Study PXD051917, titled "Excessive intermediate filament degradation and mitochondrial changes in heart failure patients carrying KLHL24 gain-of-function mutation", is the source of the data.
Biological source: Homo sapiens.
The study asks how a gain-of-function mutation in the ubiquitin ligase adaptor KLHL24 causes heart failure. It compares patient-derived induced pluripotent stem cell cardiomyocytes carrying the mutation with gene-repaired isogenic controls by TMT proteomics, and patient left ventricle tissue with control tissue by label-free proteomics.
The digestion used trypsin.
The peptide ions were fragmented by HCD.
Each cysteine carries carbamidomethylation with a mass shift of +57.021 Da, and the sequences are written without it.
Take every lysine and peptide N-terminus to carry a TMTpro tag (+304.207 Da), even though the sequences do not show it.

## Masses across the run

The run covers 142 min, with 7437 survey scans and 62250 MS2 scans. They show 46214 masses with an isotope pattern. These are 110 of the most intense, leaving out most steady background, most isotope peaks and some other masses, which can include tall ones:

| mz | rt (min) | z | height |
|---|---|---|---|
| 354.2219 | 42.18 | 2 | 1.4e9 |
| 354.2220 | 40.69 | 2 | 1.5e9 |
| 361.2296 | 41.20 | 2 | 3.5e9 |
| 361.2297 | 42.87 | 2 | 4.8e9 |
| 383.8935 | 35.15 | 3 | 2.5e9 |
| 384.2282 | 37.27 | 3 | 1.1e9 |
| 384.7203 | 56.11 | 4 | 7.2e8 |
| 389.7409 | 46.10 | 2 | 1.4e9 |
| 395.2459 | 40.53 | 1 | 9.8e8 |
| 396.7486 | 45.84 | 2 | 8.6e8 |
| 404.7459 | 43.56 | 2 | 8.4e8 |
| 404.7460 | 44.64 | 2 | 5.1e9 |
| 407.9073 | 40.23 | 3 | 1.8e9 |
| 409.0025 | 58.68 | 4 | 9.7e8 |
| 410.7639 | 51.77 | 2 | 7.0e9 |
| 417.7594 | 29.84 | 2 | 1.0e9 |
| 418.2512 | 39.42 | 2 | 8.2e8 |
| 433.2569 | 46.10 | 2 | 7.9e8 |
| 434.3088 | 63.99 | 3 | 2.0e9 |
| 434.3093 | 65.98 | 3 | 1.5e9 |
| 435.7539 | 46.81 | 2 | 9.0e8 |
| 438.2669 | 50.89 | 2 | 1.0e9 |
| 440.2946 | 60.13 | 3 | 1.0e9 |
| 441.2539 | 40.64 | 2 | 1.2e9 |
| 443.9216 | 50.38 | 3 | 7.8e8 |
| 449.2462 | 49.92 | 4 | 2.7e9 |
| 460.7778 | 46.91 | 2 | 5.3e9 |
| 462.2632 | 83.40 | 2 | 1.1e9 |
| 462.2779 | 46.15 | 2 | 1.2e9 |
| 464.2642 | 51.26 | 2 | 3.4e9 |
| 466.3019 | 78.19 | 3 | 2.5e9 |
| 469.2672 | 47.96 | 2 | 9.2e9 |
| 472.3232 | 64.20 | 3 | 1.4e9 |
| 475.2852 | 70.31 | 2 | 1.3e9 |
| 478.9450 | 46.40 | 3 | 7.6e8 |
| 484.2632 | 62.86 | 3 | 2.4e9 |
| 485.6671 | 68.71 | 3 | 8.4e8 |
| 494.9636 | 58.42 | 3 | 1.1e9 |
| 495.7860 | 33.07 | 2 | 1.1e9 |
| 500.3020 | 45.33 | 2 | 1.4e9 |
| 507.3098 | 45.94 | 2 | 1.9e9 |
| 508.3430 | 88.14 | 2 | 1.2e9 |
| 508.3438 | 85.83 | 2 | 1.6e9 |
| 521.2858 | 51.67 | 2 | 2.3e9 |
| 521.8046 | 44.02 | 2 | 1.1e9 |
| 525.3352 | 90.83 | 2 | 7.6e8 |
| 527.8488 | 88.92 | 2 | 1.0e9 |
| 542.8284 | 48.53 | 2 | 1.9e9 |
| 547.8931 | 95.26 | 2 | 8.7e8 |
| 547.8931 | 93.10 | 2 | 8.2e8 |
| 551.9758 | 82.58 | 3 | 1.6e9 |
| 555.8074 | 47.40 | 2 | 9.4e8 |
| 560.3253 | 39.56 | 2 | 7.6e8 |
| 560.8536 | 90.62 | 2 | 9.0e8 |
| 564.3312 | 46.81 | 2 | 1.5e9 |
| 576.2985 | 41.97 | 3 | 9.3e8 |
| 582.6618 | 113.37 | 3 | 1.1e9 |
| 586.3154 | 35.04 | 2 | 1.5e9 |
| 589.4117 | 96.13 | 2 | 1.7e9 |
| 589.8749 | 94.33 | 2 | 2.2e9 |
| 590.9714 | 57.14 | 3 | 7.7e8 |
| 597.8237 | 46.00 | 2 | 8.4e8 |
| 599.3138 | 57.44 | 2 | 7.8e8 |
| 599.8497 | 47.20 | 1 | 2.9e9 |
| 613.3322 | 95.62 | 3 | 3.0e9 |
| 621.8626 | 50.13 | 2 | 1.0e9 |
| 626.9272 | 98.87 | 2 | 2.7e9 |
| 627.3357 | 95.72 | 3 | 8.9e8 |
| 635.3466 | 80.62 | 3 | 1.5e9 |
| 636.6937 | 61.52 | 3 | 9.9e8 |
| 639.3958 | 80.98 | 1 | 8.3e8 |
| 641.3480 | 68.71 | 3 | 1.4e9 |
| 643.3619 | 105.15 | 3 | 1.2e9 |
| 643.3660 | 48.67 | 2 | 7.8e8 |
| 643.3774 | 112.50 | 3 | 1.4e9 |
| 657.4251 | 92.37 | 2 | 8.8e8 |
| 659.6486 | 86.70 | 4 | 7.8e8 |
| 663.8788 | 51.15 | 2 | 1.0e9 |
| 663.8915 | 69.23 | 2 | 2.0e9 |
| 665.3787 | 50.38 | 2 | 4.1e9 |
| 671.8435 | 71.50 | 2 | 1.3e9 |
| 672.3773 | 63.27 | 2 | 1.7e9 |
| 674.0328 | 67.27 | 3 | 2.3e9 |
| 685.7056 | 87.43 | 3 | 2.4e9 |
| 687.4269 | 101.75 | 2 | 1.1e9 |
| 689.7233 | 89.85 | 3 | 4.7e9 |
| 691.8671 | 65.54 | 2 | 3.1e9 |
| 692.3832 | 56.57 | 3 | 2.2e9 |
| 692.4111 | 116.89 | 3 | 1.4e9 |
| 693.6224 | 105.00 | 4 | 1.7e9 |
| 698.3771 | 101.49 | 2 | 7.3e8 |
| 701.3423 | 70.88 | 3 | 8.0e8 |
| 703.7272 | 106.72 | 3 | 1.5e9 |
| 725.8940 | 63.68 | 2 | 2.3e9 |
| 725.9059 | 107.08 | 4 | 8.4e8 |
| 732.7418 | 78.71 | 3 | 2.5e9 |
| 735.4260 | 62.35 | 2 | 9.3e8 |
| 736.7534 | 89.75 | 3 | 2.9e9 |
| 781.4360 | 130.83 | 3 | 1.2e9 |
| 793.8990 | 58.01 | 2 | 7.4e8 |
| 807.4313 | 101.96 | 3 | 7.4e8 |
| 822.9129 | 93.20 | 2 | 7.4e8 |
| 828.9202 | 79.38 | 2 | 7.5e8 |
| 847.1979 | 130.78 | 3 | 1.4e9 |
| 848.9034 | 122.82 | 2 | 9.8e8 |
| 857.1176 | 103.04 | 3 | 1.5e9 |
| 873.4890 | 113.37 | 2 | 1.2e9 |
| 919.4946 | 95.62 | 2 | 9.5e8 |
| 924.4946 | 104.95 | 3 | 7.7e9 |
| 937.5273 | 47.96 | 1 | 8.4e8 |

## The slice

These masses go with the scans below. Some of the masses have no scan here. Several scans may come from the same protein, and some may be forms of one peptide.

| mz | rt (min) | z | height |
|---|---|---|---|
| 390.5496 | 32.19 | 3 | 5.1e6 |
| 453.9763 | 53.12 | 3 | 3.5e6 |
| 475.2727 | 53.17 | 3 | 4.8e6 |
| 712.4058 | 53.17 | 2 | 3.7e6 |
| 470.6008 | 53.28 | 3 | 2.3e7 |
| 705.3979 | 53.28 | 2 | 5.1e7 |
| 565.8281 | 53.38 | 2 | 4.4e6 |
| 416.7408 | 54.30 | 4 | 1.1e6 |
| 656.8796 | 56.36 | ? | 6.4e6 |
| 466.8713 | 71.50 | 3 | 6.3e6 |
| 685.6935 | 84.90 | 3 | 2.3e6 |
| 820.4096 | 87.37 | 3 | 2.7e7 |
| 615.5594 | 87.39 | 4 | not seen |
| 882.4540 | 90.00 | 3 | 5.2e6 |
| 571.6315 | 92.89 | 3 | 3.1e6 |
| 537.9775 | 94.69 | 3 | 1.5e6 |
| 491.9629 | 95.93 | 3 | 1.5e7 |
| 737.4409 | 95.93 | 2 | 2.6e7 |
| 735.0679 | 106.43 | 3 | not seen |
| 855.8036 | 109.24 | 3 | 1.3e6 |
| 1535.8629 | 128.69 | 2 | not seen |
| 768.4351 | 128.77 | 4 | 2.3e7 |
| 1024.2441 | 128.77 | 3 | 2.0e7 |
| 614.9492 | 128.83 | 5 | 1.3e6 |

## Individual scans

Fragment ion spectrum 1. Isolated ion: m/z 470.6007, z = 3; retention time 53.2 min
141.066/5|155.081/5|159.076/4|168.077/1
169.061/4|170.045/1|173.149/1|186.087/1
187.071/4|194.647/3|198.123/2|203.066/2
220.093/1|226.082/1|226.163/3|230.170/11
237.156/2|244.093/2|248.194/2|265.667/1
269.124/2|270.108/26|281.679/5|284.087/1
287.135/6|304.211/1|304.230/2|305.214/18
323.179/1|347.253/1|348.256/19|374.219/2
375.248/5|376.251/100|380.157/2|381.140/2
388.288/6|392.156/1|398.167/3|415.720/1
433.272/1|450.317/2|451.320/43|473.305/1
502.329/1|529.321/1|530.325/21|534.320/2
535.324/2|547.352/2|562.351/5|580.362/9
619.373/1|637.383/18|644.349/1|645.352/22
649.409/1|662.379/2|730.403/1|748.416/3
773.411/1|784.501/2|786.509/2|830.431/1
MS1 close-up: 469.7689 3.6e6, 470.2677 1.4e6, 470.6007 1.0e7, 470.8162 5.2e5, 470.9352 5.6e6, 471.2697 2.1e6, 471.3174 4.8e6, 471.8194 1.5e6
Fragment assignments: 451.320: y1 +K | 226.163: y1++ | 580.362: y2 +E | 637.383: y3 +G | 376.251: b1 +A | 473.305: b2 +P | 530.325: b3 +G | 645.352: b4 +D | 773.411: b5 +Q | 830.431: b6 +G | 562.351: y2-H2O | 281.679: y2-H2O++ | 619.373: y3-H2O | 748.416: y4-NH3 | 374.219: y4-H2O++ | 348.256: a1 | 502.329: a3 | 155.081: PG internal | 159.076: GE-CO internal | 169.061: GE-H2O internal | 186.087: QG internal | 187.071: GE internal | 244.093: DQ internal | 270.108: PGD internal | 398.167: PGDQ internal | 305.214: intact tag
Candidate: APGDQGEK
How sure: very strong, 99%
Protein: Cell surface glycoprotein MUC18 (MCAM, P43121)

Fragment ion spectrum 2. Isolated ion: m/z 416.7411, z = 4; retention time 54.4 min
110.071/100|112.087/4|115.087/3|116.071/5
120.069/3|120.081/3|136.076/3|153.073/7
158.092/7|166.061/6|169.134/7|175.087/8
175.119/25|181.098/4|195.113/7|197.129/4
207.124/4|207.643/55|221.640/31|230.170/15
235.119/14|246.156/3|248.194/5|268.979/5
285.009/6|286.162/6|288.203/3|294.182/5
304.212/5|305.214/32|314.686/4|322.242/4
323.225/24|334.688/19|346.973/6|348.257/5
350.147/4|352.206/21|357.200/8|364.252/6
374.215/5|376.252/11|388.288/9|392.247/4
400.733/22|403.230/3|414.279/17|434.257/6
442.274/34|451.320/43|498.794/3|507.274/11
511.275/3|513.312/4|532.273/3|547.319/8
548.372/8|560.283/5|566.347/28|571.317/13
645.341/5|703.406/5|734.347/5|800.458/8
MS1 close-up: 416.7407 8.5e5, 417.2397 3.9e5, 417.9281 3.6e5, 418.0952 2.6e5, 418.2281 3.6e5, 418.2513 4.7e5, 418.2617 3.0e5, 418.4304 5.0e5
Fragment assignments: 451.320: y1 +K | 566.347: y2 +D | 703.406: y3 +H | 352.206: y3++ | 800.458: y4 +P | 400.733: y4++ | 498.794: y6++ +PV | 547.319: y7++ +P | 442.274: b1 +H | 221.640: b1++ | 571.317: b2 +E | 286.162: b2++ | 334.688: b3++ +P | 414.279: a1 | 169.134: PV-CO internal | 195.113: PP internal | 197.129: PV internal | 207.124: PH-CO internal | 235.119: PH internal | 294.182: PPV internal | 350.147: PHD internal | 110.071: imm H | 305.214: intact tag
Candidate: HEPPVPHDK
How sure: very strong, 99%
Protein: Solute carrier family 38 member 10 (SLC38A10, Q9HBR0)

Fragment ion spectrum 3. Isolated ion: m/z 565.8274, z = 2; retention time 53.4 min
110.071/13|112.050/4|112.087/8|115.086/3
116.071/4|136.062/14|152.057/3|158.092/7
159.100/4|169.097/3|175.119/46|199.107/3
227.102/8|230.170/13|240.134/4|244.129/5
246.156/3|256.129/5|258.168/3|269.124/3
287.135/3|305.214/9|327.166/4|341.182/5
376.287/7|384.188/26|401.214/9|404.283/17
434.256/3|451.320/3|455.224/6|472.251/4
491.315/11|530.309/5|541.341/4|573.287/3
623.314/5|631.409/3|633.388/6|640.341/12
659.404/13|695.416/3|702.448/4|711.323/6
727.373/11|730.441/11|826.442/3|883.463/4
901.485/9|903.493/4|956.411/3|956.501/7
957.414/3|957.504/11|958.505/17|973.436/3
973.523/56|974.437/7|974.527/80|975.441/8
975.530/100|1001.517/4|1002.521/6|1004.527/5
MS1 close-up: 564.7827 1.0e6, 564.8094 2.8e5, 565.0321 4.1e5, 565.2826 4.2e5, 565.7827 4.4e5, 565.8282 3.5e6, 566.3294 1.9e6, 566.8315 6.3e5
Fragment assignments: 175.119: y1 +R | 401.214: y3 +PE | 472.251: y4 +A | 640.341: y6 +PA | 727.373: y7 +S | 404.283: b1 +V | 491.315: b2 +S | 659.404: b4 +PA | 730.441: b5 +A | 158.092: y1-NH3 | 287.135: y2-NH3 | 384.188: y3-NH3 | 455.224: y4-NH3 | 623.314: y6-NH3 | 376.287: a1 | 631.409: a4 | 702.448: a5 | 240.134: PAA internal | 256.129: SPA internal | 327.166: SPAA internal | 112.087: imm R-NH3 | 305.214: intact tag
Candidate: VSPAAPER
How sure: very strong, 99%
Protein: Cell surface glycoprotein MUC18 (MCAM, P43121)

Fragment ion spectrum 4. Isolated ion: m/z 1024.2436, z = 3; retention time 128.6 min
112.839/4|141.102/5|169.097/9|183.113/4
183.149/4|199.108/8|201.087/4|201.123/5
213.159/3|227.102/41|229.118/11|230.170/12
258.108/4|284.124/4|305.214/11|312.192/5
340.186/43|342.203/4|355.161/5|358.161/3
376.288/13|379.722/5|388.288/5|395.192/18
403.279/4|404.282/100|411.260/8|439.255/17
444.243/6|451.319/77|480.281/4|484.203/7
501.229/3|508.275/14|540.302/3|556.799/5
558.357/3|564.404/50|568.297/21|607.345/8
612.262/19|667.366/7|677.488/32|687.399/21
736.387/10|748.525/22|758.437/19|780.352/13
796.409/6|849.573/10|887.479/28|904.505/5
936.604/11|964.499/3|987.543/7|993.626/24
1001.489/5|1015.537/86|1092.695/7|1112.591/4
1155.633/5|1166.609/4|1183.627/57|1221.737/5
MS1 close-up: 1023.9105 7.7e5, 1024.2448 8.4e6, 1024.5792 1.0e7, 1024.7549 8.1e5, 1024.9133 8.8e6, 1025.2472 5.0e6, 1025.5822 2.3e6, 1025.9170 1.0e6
Fragment assignments: 451.319: y1 +K | 564.404: y2 +L | 677.488: y3 +L | 748.525: y4 +A | 849.573: y5 +T | 936.604: y6 +S | 993.626: y7 +G | 1092.695: y8 +V | 1221.737: y9 +E | 404.282: b1 +V | 558.357: b3 +PG | 687.399: b4 +E | 758.437: b5 +A | 887.479: b6 +E | 1015.537: b7 +Q | 1112.591: b8 +P | 1183.627: b9 +A | 1166.609: b9-NH3 | 376.288: a1 | 987.543: a7 | 1155.633: a9 | 141.102: PA-CO internal | 169.097: PA internal | 199.108: PE-CO internal | 201.087: EA internal | 201.123: VE-CO internal | 213.159: LV internal | 227.102: PE internal | 229.118: VE internal | 258.108: EQ internal | 284.124: PGE internal | 340.186: PEL internal | 342.203: ELV internal | 355.161: EQP internal | 358.161: EVE internal | 395.192: PAPE internal | 439.255: PELV internal | 484.203: PGEAE internal | 508.275: PAPEL internal | 568.297: PELVE internal | 607.345: PAPELV internal | 612.262: PGEAEQ internal | 667.366: PELVEV internal | 305.214: intact tag
Candidate: VPGEAEQPAPELVEVEVGSTALLK
How sure: very strong, 99%
Protein: Cell surface glycoprotein MUC18 (MCAM, P43121)

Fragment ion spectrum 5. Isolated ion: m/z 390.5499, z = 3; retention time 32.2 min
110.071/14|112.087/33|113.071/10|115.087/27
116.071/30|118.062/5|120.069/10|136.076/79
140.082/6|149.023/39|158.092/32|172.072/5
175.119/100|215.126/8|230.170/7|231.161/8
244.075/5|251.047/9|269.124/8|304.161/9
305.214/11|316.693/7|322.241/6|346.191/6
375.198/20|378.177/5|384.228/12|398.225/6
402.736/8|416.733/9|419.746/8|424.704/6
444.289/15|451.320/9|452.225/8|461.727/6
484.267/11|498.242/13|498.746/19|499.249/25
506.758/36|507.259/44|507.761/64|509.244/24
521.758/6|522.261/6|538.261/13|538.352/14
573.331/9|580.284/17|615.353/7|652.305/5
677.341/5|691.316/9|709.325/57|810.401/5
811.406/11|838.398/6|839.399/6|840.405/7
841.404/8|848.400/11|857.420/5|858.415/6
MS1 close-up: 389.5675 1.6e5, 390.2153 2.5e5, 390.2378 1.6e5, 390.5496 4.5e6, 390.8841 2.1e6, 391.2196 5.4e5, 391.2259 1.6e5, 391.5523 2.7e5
Fragment assignments: 175.119: y1 +R | 452.225: y4 +GGY | 509.244: y5 +G | 580.284: y6 +A | 709.325: y7 +E | 231.161: b1++ +R | 416.733: b6++ | 158.092: y1-NH3 | 378.177: y3-NH3 | 691.316: y7-H2O | 573.331: b2-NH3 | 172.072: GGG internal | 112.087: imm R-NH3 | 136.076: imm Y | 305.214: intact tag
Candidate: REAGGGYR
How sure: very strong, 99%
Protein: Cell surface glycoprotein MUC18 (MCAM, P43121)

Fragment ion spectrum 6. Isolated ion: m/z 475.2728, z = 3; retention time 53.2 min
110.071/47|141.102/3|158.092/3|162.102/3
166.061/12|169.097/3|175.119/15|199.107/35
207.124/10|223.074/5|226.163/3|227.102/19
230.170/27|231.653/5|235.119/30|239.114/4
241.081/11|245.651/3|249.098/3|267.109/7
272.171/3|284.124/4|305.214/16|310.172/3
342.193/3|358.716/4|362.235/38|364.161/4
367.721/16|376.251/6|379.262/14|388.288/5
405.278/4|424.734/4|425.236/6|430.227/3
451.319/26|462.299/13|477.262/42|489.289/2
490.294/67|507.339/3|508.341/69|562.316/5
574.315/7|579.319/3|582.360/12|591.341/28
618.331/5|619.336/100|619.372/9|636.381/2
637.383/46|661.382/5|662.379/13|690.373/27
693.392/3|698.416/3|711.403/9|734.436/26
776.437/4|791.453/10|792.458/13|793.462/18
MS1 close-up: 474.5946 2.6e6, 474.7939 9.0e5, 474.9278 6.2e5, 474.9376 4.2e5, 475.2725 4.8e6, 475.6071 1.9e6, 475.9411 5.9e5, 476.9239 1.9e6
Fragment assignments: 451.319: y1 +K | 226.163: y1++ | 508.341: y2 +G | 637.383: y3 +E | 734.436: y4 +P | 367.721: y4++ | 362.235: b1 +G | 490.294: b2 +Q | 619.336: b3 +E | 690.373: b4 +A | 619.372: y3-H2O | 358.716: y4-H2O++ | 462.299: a2 | 591.341: a3 | 662.379: a4 | 141.102: AP-CO internal | 169.097: AP internal | 199.107: PE-CO internal | 227.102: PE internal | 284.124: PEG internal | 305.214: intact tag
Candidate: GQEAPEGK
How sure: very strong, 99%
Protein: Solute carrier family 38 member 10 (SLC38A10, Q9HBR0)

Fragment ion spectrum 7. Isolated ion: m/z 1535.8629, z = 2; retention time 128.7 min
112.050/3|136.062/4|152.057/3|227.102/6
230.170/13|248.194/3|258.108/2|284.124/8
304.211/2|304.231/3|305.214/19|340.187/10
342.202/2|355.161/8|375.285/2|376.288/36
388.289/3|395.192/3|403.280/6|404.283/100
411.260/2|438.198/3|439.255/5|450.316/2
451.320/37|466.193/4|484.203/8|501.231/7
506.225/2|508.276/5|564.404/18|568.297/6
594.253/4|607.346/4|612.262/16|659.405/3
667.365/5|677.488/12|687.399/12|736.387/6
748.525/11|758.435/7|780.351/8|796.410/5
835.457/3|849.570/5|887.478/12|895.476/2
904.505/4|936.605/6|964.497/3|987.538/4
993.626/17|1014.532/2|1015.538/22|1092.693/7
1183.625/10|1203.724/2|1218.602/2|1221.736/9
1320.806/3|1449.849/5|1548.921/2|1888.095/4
The same neutral mass as scan 4, at another charge and at about the same time. The peaks in common include scan 4's y2, y3, y4, y5, y6, y7, y8 and y9.
Fragment assignments: 451.320: y1 +K | 564.404: y2 +L | 677.488: y3 +L | 748.525: y4 +A | 849.570: y5 +T | 936.605: y6 +S | 993.626: y7 +G | 1092.693: y8 +V | 1221.736: y9 +E | 1320.806: y10 +V | 1449.849: y11 +E | 1548.921: y12 +V | 1888.095: y15 +PEL | 404.283: b1 +V | 687.399: b4 +PGE | 758.435: b5 +A | 887.478: b6 +E | 1015.538: b7 +Q | 1183.625: b9 +PA | 1203.724: y9-H2O | 376.288: a1 | 659.405: a4 | 987.538: a7 | 227.102: PE internal | 258.108: EQ internal | 284.124: PGE internal | 340.187: PEL internal | 342.202: ELV internal | 355.161: EQP internal | 395.192: PAPE internal | 439.255: PELV internal | 484.203: PGEAE internal | 508.276: PAPEL internal | 568.297: PELVE internal | 607.346: PAPELV internal | 612.262: PGEAEQ internal | 667.365: PELVEV internal | 305.214: intact tag
Candidate: VPGEAEQPAPELVEVEVGSTALLK
How sure: very strong, 99%
Protein: Cell surface glycoprotein MUC18 (MCAM, P43121)

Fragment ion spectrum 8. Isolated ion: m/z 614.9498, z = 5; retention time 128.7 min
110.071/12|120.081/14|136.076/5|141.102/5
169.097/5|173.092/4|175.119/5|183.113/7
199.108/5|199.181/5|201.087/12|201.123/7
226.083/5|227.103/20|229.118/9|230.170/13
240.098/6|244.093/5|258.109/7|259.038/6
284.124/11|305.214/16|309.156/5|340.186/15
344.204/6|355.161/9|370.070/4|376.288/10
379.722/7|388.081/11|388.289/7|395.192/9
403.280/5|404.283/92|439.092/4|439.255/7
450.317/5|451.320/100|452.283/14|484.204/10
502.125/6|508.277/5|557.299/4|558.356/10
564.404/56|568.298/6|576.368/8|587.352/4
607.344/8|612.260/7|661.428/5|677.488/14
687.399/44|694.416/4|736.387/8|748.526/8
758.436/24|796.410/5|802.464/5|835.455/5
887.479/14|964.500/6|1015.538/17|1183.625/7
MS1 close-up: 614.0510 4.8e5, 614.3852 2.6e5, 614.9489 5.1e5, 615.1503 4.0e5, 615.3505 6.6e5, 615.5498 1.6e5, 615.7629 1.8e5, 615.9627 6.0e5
The same neutral mass as scan 7, in a different charge state and at about the same time. Recurring here: that scan's b5, b6, b7, b9, y1, y2, y3 and y4.
Fragment assignments: 451.320: y1 +K | 564.404: y2 +L | 677.488: y3 +L | 748.526: y4 +A | 404.283: b1 +V | 558.356: b3 +PG | 687.399: b4 +E | 758.436: b5 +A | 887.479: b6 +E | 1015.538: b7 +Q | 1183.625: b9 +PA | 376.288: a1 | 141.102: PA-CO internal | 169.097: PA internal | 173.092: TA internal | 199.108: PE-CO internal | 201.087: EA internal | 201.123: VE-CO internal | 227.103: PE internal | 229.118: VE internal | 240.098: EQ-H2O internal | 258.109: EQ internal | 284.124: PGE internal | 340.186: PEL internal | 355.161: EQP internal | 395.192: PAPE internal | 439.255: PELV internal | 484.204: PGEAE internal | 508.277: PAPEL internal | 568.298: PELVE internal | 607.344: PAPELV internal | 612.260: PGEAEQ internal | 305.214: intact tag
Candidate: VPGEAEQPAPELVEVEVGSTALLK
How sure: strong, 90%
Protein: Cell surface glycoprotein MUC18 (MCAM, P43121)

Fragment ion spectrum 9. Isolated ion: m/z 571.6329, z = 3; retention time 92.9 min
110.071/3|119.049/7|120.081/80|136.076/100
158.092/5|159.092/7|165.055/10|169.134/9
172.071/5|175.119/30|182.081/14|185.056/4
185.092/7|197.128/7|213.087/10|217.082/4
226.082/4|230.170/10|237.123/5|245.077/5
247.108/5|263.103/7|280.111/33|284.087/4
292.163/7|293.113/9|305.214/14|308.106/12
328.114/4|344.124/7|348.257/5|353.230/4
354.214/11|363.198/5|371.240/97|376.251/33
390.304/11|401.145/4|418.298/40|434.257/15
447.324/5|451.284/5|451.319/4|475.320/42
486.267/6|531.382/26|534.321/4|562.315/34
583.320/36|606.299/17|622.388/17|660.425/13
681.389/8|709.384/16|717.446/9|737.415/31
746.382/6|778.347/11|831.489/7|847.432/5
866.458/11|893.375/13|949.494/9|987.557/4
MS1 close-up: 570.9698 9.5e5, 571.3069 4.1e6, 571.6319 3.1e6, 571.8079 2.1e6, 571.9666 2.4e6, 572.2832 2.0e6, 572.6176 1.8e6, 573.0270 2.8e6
Fragment assignments: 175.119: y1 +R | 371.240: y3 +PV | 486.267: y4 +D | 583.320: y5 +P | 292.163: y5++ | 746.382: y6 +Y | 847.432: y7 +T | 376.251: b1 +A | 475.320: b2 +V | 622.388: b3 +F | 737.415: b4 +D | 866.458: b5 +E | 158.092: y1-NH3 | 353.230: y3-H2O | 354.214: y3-NH3 | 949.494: b6-H2O | 348.257: a1 | 447.324: a2 | 169.134: PV-CO internal | 185.092: PD-CO internal | 197.128: PV internal | 213.087: PD internal | 217.082: DE-CO internal | 245.077: DE internal | 263.103: FD internal | 120.081: imm F | 136.076: imm Y | 305.214: intact tag
Candidate: AVFDETYPDPVR
How sure: very strong, 99%
Protein: Alanine--tRNA ligase, cytoplasmic (AARS1, P49588)
Probable second peptide in the scan: EQFLDGDGWTSR, 3+, precursor 572.28. Ions: 363.198: y3 | 562.315: b2 | 606.299: y5 | 709.384: b3 | 778.347: y7 | 893.375: y8

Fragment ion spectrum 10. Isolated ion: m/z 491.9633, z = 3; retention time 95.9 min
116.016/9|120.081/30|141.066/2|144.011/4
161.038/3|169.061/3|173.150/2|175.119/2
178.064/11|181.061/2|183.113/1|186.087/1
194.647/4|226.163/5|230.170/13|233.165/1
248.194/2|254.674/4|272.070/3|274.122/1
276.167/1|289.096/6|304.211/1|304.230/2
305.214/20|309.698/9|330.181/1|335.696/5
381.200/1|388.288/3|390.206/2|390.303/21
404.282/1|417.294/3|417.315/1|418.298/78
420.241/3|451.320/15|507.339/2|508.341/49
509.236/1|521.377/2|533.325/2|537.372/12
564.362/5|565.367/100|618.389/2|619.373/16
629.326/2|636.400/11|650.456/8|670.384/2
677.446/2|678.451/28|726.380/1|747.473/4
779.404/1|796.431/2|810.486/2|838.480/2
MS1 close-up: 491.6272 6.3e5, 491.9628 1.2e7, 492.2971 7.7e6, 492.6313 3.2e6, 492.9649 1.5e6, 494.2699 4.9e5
Fragment assignments: 451.320: y1 +K | 226.163: y1++ | 508.341: y2 +G | 254.674: y2++ | 636.400: y3 +Q | 796.431: y4 +C | 418.298: b1 +I | 565.367: b2 +F | 678.451: b3 +L | 838.480: b4 +C | 618.389: y3-H2O | 619.373: y3-NH3 | 779.404: y4-NH3 | 390.206: y4-NH3++ | 390.303: a1 | 537.372: a2 | 650.456: a3 | 810.486: a4 | 186.087: QG internal | 274.122: LC internal | 289.096: CQ internal | 120.081: imm F | 305.214: intact tag
Candidate: IFLCQGK
How sure: very strong, 99%
Protein: Cell surface glycoprotein MUC18 (MCAM, P43121)

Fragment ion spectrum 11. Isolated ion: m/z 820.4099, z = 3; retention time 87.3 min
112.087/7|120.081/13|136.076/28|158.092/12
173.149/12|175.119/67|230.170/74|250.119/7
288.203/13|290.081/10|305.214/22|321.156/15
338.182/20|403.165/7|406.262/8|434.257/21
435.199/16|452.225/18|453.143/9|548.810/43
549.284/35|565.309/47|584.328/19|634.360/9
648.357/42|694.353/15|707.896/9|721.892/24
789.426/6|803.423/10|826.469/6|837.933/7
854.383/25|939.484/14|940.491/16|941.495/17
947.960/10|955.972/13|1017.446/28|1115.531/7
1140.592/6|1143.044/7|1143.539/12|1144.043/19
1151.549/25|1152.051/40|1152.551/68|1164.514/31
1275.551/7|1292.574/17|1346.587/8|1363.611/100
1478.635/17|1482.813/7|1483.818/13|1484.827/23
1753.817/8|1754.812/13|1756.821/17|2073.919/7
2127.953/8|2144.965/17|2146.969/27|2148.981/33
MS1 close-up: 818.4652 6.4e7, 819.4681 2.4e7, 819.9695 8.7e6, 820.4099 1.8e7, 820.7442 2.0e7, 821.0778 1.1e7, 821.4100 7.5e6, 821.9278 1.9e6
Fragment assignments: 175.119: y1 +R | 338.182: y2 +Y | 452.225: y3 +N | 565.309: y4 +L | 694.353: y5 +E | 854.383: y6 +C | 1017.446: y7 +Y | 1164.514: y8 +F | 1292.574: y9 +Q | 1363.611: y10 +A | 1478.635: y11 +D | 955.972: y12++ +K | 434.257: b1 +E | 549.284: b2 +D | 548.810: b4++ +KD | 584.328: b5++ +A | 648.357: b6++ +Q | 721.892: b7++ +F | 803.423: b8++ +Y | 947.960: b10++ +CE | 158.092: y1-NH3 | 321.156: y2-NH3 | 435.199: y3-NH3 | 1275.551: y9-NH3 | 1346.587: y10-NH3 | 406.262: a1 | 290.081: CE internal | 403.165: CEL internal | 453.143: YCE internal | 112.087: imm R-NH3 | 120.081: imm F | 136.076: imm Y | 305.214: intact tag
Candidate: EDKDAQFYCELNYR
How sure: very strong, 99%
Protein: Cell surface glycoprotein MUC18 (MCAM, P43121)

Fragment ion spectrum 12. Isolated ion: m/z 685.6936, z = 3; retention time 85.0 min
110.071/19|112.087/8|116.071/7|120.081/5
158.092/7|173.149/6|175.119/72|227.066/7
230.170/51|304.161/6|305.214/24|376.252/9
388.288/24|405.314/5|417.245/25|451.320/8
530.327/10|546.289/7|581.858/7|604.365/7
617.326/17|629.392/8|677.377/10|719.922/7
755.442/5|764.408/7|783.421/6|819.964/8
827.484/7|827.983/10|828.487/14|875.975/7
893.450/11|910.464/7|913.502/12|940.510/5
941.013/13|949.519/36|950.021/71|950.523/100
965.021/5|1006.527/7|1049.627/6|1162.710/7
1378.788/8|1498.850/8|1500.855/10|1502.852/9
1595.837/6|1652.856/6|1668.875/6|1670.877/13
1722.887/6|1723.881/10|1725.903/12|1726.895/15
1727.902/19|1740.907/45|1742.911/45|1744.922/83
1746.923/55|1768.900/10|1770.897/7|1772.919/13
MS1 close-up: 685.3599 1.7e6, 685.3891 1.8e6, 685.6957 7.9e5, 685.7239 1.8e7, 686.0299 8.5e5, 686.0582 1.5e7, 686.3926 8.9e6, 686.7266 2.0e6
Fragment assignments: 175.119: y1 +R | 304.161: y2 +E | 910.464: y8 | 376.252: b1 +A | 530.327: b3 +PG | 629.392: b4 +V | 158.092: y1-NH3 | 112.087: imm R-NH3 | 305.214: intact tag
Candidate: APGVQGQMAPPLPDSER with an M+1 precursor
How sure: weak, 50%
Runners-up: another sequence or form - weak, 50%
Protein: Solute carrier family 38 member 10 (SLC38A10, Q9HBR0), if the peptide is right

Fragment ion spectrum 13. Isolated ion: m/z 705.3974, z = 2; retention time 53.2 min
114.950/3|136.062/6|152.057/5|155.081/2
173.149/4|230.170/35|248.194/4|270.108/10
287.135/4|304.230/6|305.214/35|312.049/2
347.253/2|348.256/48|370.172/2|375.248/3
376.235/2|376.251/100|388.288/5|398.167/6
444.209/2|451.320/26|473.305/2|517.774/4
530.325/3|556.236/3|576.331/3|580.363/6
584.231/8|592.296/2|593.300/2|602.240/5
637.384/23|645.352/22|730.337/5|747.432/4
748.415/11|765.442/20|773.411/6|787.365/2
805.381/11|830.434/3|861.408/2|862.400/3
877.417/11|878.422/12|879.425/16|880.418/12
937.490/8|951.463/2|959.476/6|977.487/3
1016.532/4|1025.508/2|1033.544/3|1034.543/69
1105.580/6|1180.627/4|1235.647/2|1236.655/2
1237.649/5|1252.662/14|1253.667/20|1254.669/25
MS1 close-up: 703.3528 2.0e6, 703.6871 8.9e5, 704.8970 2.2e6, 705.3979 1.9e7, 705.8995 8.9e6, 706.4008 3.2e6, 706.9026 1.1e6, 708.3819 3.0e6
The same neutral mass as scan 1, at another charge and at about the same time. The peaks in common include that scan's b2, b3, b4, b5, b6, y1, y2 and y3.
Fragment assignments: 451.320: y1 +K | 580.363: y2 +E | 637.384: y3 +G | 765.442: y4 +Q | 937.490: y6 +GD | 1034.543: y7 +P | 517.774: y7++ | 376.251: b1 +A | 473.305: b2 +P | 530.325: b3 +G | 645.352: b4 +D | 773.411: b5 +Q | 830.434: b6 +G | 959.476: b7 +E | 747.432: y4-H2O | 748.415: y4-NH3 | 1016.532: y7-H2O | 348.256: a1 | 155.081: PG internal | 270.108: PGD internal | 398.167: PGDQ internal | 584.231: PGDQGE internal | 305.214: intact tag
Candidate: APGDQGEK
How sure: very strong, 99%
Protein: Cell surface glycoprotein MUC18 (MCAM, P43121)

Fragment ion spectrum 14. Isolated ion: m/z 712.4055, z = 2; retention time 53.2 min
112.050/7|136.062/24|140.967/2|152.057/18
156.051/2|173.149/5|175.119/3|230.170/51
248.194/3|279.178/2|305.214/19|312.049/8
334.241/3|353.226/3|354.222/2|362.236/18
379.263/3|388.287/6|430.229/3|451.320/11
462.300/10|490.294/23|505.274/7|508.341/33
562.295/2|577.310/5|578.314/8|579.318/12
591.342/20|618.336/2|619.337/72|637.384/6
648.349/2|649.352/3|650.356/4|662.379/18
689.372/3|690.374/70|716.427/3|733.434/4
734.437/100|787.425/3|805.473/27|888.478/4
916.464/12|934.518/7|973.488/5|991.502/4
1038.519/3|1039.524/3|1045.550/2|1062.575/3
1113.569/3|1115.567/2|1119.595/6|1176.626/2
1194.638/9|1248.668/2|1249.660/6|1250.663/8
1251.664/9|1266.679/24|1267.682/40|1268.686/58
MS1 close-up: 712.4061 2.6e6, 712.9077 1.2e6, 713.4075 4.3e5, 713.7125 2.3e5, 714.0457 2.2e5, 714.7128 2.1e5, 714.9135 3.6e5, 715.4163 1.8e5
Same neutral mass as scan 6, in a different charge state and at about the same time. The peaks in common include that scan's b1, b2, b3, b4, y1, y2, y3 and y4.
Fragment assignments: 451.320: y1 +K | 508.341: y2 +G | 637.384: y3 +E | 734.437: y4 +P | 805.473: y5 +A | 934.518: y6 +E | 1062.575: y7 +Q | 362.236: b1 +G | 490.294: b2 +Q | 619.337: b3 +E | 690.374: b4 +A | 787.425: b5 +P | 916.464: b6 +E | 973.488: b7 +G | 716.427: y4-H2O | 1045.550: y7-NH3 | 334.241: a1 | 462.300: a2 | 591.342: a3 | 662.379: a4 | 888.478: a6 | 305.214: intact tag
Candidate: GQEAPEGK
How sure: very strong, 99%
Protein: Solute carrier family 38 member 10 (SLC38A10, Q9HBR0)

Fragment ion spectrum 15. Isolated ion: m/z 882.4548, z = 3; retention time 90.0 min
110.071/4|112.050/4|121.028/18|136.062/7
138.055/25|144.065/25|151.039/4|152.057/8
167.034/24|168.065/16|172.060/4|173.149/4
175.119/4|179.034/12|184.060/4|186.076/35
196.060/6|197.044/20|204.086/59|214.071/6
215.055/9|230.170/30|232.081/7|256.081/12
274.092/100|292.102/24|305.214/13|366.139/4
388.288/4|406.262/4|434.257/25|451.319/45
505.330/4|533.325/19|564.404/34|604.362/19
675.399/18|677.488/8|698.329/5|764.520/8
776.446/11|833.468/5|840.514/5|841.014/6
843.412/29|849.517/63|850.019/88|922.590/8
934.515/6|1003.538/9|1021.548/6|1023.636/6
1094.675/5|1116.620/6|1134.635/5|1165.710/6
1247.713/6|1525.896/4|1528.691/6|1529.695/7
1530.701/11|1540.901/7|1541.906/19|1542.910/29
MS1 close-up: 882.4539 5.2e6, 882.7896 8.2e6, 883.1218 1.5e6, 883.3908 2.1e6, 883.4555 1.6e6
Fragment assignments: 451.319: y1 +K | 564.404: y2 +L | 677.488: y3 +I | 764.520: y4 +S | 922.590: y6 +GT | 1023.636: y7 +T | 1094.675: y8 +A | 1165.710: y9 +A | 434.257: b1 +E | 533.325: b2 +V | 604.362: b3 +A | 675.399: b4 +A | 776.446: b5 +T | 833.468: b6 +G | 934.515: b7 +T | 1021.548: b8 +S | 1134.635: b9 +I | 1247.713: b10 +L | 1003.538: b8-H2O | 1116.620: b9-H2O | 406.262: a1 | 505.330: a2 | 138.055: oxonium HexNAc fragment | 144.065: oxonium HexNAc fragment | 168.065: oxonium HexNAc-2H2O | 186.076: oxonium HexNAc-H2O | 204.086: oxonium HexNAc | 274.092: oxonium NeuAc-H2O | 292.102: oxonium NeuAc | 366.139: oxonium HexHexNAc | 849.517: Y0++ | 305.214: intact tag | 850.019: Y0++ 13C
Candidate: EVAATGTSILK + O-linked sugar of composition HexNAc1Hex1NeuAc2 (+947.323 Da) (site open)
How sure: strong, 90%
Protein: Solute carrier family 38 member 10 (SLC38A10, Q9HBR0)

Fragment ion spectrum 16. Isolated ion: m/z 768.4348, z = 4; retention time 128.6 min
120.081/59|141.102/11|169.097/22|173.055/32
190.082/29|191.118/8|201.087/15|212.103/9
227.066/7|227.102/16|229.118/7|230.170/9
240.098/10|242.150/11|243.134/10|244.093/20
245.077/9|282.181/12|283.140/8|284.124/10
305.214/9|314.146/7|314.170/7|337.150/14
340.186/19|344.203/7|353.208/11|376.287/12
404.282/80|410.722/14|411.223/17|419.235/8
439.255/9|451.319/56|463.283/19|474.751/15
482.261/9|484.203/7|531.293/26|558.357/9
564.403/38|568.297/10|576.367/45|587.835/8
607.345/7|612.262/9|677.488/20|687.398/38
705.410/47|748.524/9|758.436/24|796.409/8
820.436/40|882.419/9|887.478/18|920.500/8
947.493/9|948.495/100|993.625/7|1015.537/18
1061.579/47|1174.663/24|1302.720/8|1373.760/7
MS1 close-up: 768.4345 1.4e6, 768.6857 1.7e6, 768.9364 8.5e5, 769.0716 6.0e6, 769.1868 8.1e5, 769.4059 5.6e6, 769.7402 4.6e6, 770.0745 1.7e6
Same neutral mass as scan 4, at another charge and at about the same time. The peaks in common include that scan's b5, b6, b7, y1, y2, y3, y4 and y7.
Fragment assignments: 451.319: y1 +K | 564.403: y2 +L | 677.488: y3 +L | 748.524: y4 +A | 993.625: y7 +GST | 404.282: b1 +V | 558.357: b3 +PG | 687.398: b4 +E | 758.436: b5 +A | 887.478: b6 +E | 1015.537: b7 +Q | 376.287: a1 | 284.124: PGE internal | 340.186: PEL internal | 411.223: APEL internal | 439.255: PELV internal | 484.203: PGEAE internal | 568.297: PELVE internal | 607.345: PAPELV internal | 612.262: PGEAEQ internal | 305.214: intact tag
Candidate: VPGEAEQPAPELVEVEVGSTALLK
How sure: strong, 90%
Protein: Cell surface glycoprotein MUC18 (MCAM, P43121)

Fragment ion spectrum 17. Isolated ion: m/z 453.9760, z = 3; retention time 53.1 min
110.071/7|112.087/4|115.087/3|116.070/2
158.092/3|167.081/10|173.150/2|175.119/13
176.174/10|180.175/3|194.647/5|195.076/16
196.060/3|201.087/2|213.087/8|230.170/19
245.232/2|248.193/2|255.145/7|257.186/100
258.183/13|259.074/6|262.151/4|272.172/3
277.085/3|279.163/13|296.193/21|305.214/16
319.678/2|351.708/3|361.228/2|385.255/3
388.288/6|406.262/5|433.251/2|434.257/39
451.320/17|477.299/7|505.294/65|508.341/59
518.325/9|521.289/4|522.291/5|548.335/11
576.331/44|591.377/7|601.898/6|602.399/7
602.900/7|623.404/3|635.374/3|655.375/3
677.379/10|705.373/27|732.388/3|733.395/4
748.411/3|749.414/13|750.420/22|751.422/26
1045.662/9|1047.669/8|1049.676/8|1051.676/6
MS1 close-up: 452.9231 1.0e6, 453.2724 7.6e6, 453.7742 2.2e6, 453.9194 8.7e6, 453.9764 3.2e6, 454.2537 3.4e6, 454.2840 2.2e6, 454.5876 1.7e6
Fragment assignments: nothing assigned
Candidate: none found

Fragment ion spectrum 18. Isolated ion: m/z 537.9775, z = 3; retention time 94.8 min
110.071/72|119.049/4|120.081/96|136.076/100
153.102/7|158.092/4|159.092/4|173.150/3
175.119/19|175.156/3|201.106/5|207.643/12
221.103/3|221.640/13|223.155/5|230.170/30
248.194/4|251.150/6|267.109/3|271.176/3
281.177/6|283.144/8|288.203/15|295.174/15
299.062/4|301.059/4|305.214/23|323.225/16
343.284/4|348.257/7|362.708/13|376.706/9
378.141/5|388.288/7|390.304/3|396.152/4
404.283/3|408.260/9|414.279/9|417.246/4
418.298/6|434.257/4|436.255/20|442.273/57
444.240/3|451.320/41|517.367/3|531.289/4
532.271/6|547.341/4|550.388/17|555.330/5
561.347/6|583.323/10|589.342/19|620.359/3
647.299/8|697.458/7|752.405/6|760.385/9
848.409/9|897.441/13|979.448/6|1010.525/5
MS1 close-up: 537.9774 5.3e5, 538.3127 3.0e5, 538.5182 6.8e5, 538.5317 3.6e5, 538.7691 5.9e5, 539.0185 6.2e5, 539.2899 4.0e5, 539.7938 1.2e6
Fragment assignments: 451.320: y1 +K | 550.388: y2 +V | 697.458: y3 +F | 442.273: b1 +H | 221.640: b1++ | 589.342: b2 +F | 295.174: b2++ | 752.405: b3 +Y | 376.706: b3++ | 414.279: a1 | 561.347: a2 | 110.071: imm H | 120.081: imm F | 136.076: imm Y | 305.214: intact tag
Candidate: HFYYFVK
How sure: very strong, 98%
Protein: MOB kinase activator 3A (MOB3A, Q96BX8)
Probable second peptide in the scan: MFYEEHLHLDDEIR, 4+, precursor 538.52. Ions: 175.119: y1 | 288.203: y2 | 417.246: y3 | 532.271: y4 | 583.323: b2 | 647.299: y5 | 760.385: y6 | 897.441: y7 | 1010.525: y8

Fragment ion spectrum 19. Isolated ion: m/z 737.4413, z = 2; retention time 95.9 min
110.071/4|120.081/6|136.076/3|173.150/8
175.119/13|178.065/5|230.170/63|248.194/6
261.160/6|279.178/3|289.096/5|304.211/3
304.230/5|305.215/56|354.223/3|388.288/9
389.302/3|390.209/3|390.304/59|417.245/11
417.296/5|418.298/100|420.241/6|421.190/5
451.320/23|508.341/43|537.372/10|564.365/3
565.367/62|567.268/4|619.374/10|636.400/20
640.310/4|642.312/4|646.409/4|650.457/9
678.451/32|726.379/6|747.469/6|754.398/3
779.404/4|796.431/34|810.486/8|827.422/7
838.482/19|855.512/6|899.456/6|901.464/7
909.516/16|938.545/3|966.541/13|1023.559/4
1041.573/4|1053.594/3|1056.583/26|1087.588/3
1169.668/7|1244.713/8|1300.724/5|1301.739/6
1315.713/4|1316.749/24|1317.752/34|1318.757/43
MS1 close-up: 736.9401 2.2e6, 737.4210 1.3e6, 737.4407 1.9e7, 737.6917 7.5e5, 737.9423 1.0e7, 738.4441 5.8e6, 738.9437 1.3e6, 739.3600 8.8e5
The same neutral mass as scan 10, in a different charge state and at about the same time. The peaks in common include that scan's b1, b2, b3, b4, y1, y2, y3 and y4.
Fragment assignments: 451.320: y1 +K | 508.341: y2 +G | 636.400: y3 +Q | 796.431: y4 +C | 909.516: y5 +L | 1056.583: y6 +F | 418.298: b1 +I | 565.367: b2 +F | 678.451: b3 +L | 838.482: b4 +C | 966.541: b5 +Q | 1023.559: b6 +G | 619.374: y3-NH3 | 779.404: y4-NH3 | 390.209: y4-NH3++ | 390.304: a1 | 537.372: a2 | 650.457: a3 | 810.486: a4 | 938.545: a5 | 261.160: FL internal | 289.096: CQ internal | 421.190: FLC internal | 120.081: imm F | 305.215: intact tag
Candidate: IFLCQGK
How sure: very strong, 99%
Protein: Cell surface glycoprotein MUC18 (MCAM, P43121)
Probable second peptide in the scan: DILTPPDLER, 2+, precursor 736.92. Ions: 175.119: y1 | 417.245: y3 | 646.409: b3 | 726.379: y6 | 827.422: y7 | 1053.594: y9 | 1169.668: b8

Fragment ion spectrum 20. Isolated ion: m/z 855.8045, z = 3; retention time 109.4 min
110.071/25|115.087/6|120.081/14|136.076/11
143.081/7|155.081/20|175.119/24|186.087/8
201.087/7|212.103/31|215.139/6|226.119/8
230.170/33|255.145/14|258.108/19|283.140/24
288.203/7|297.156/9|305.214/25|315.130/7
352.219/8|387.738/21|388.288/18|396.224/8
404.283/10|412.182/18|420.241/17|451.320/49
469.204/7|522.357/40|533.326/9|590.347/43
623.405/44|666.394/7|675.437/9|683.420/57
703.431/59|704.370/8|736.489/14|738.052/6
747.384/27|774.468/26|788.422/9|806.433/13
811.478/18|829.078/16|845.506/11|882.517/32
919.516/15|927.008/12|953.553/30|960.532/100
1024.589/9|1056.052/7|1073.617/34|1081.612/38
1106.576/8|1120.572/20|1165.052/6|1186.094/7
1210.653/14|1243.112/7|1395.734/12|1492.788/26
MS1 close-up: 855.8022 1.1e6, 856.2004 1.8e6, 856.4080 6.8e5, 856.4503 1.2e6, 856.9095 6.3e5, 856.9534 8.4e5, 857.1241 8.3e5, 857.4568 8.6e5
Fragment assignments: 175.119: y1 +R | 288.203: y2 +L | 683.420: y6 | 811.478: y7 +Q | 882.517: y8 +A | 953.553: y9 +A | 1024.589: y10 +A | 1081.612: y11 +G | 1210.653: y12 +E | 1395.734: y15 +GGA | 1492.788: y16 +P | 420.241: b1 +D | 533.326: b2 +L | 590.347: b3 +G | 703.431: b4 +L | 774.468: b5 +A | 845.506: b6 +A | 960.532: b7 +D | 1073.617: b8 +L | 666.394: y6-NH3 | 675.437: a4 | 115.087: AA-CO internal | 143.081: AA internal | 155.081: PG internal | 186.087: GGA internal | 201.087: AE internal | 212.103: PGG internal | 226.119: QP internal | 258.108: AAD internal | 283.140: PGGA internal | 297.156: AQP internal | 315.130: GGAE internal | 396.224: PQAV internal | 412.182: PGGAE internal | 469.204: PGGAEG internal | 305.214: intact tag
Candidate: DLGLAADLPGGAEGAAAQPQAVLR
How sure: very strong, 99%
Protein: Solute carrier family 38 member 10 (SLC38A10, Q9HBR0)

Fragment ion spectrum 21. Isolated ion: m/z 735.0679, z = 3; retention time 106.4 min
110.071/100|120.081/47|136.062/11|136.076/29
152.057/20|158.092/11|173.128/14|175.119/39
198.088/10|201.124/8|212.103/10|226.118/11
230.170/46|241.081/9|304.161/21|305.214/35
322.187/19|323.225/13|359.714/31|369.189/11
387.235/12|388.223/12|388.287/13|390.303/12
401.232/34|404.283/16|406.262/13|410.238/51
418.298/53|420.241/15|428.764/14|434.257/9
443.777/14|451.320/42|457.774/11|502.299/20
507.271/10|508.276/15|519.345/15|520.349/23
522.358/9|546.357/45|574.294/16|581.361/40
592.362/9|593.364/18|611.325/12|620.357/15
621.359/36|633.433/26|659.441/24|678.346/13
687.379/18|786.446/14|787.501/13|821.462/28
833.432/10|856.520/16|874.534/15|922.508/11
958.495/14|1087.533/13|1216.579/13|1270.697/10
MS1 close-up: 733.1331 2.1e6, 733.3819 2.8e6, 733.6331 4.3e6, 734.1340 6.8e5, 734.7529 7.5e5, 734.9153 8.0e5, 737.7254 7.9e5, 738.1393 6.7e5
Fragment assignments: 175.119: y1 +R | 574.294: y5 | 687.379: y6 +L | 786.446: y7 +V | 958.495: y9 +GD | 1087.533: y10 +E | 1216.579: y11 +E | 418.298: b1 +L | 546.357: b2 +Q | 659.441: b3 +L | 787.501: b4 +Q | 874.534: b5 +S | 158.092: y1-NH3 | 856.520: b5-H2O | 390.303: a1 | 305.214: intact tag
Candidate: LQLQSIEEGDVLAAEQR
How sure: very strong, 98%
Protein: G-protein coupled receptor 161 (GPR161, Q8N6U8)

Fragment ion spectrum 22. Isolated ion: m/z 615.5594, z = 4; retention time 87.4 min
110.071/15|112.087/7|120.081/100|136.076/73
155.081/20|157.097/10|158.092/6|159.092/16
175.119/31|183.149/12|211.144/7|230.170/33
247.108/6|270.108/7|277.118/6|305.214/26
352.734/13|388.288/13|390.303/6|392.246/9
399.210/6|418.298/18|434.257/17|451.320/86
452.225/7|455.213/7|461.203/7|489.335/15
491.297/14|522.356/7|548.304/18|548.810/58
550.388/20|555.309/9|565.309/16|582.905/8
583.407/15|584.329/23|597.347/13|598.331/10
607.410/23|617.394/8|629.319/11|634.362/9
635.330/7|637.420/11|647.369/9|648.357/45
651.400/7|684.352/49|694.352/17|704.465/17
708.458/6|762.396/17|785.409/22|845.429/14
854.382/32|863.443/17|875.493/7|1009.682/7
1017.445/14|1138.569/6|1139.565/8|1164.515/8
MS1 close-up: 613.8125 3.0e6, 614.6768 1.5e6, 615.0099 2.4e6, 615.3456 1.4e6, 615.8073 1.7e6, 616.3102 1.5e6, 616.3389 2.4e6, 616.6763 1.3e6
The same neutral mass as scan 11, in a different charge state and at about the same time. Recurring here: scan 11's b6++, y1, y3, y4, y5, y6, y7 and y8.
Fragment assignments: 175.119: y1 +R | 452.225: y3 +NY | 565.309: y4 +L | 694.352: y5 +E | 854.382: y6 +C | 1017.445: y7 +Y | 1164.515: y8 +F | 434.257: b1 +E | 491.297: b3++ +DK | 548.810: b4++ +D | 584.329: b5++ +A | 648.357: b6++ +Q | 158.092: y1-NH3 | 112.087: imm R-NH3 | 120.081: imm F | 136.076: imm Y | 305.214: intact tag
Candidate: EDKDAQFYCELNYR
How sure: very strong, 99%
Protein: Cell surface glycoprotein MUC18 (MCAM, P43121)
Probable second peptide in the scan: ENVDTFEASVK, 3+, precursor 616.34. Ions: 451.320: y1 | 550.388: y2 | 637.420: y3 | 647.369: b3 | 708.458: y4 | 762.396: b4 | 863.443: b5

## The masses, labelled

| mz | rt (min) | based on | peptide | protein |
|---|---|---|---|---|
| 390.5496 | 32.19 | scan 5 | REAGGGYR | MCAM |
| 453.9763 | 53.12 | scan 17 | unlabelled | - |
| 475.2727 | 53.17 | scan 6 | GQEAPEGK | SLC38A10 |
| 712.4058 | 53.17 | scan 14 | GQEAPEGK | SLC38A10 |
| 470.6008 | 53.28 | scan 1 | APGDQGEK | MCAM |
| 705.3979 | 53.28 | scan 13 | APGDQGEK | MCAM |
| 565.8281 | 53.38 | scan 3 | VSPAAPER | MCAM |
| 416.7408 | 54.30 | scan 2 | HEPPVPHDK | SLC38A10 |
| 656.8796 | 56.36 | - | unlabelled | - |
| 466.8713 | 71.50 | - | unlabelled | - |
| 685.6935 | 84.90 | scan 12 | APGVQGQMAPPLPDSER with an M+1 precursor (uncertain) | SLC38A10, if the peptide is right |
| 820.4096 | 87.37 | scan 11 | EDKDAQFYCELNYR | MCAM |
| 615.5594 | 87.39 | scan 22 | EDKDAQFYCELNYR | MCAM |
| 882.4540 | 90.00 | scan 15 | EVAATGTSILK with O-linked sugar of composition HexNAc1Hex1NeuAc2 (+947.323 Da) (unlocalised) | SLC38A10 |
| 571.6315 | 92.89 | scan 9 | AVFDETYPDPVR | AARS1 |
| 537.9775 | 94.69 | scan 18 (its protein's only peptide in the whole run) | HFYYFVK | MOB3A (rests on one peptide) |
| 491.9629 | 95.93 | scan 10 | IFLCQGK | MCAM |
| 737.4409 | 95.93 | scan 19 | IFLCQGK | MCAM |
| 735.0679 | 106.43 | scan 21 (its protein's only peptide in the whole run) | LQLQSIEEGDVLAAEQR | GPR161 (rests on one peptide) |
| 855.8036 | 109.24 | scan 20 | DLGLAADLPGGAEGAAAQPQAVLR | SLC38A10 |
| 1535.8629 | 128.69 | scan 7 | VPGEAEQPAPELVEVEVGSTALLK | MCAM |
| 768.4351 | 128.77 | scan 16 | VPGEAEQPAPELVEVEVGSTALLK | MCAM |
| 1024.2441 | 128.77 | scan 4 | VPGEAEQPAPELVEVEVGSTALLK | MCAM |
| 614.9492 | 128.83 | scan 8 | VPGEAEQPAPELVEVEVGSTALLK | MCAM |

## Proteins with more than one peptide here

- Scans 1, 3, 4, 5, 7, 8, 10, 11, 13, 16, 19 and 22: 6 peptides of Cell surface glycoprotein MUC18 (MCAM, P43121). These scans cover residues 24-47, 113-119, 215-228, 348-355, 399-406 and 633-640 of its 646 residues.
- Scans 2, 6, 14, 15 and 20: 4 peptides of Solute carrier family 38 member 10 (SLC38A10, Q9HBR0). These scans cover residues 497-505, 761-768, 898-908 and 934-957 of its 1119 residues. Scan 12 may belong here too.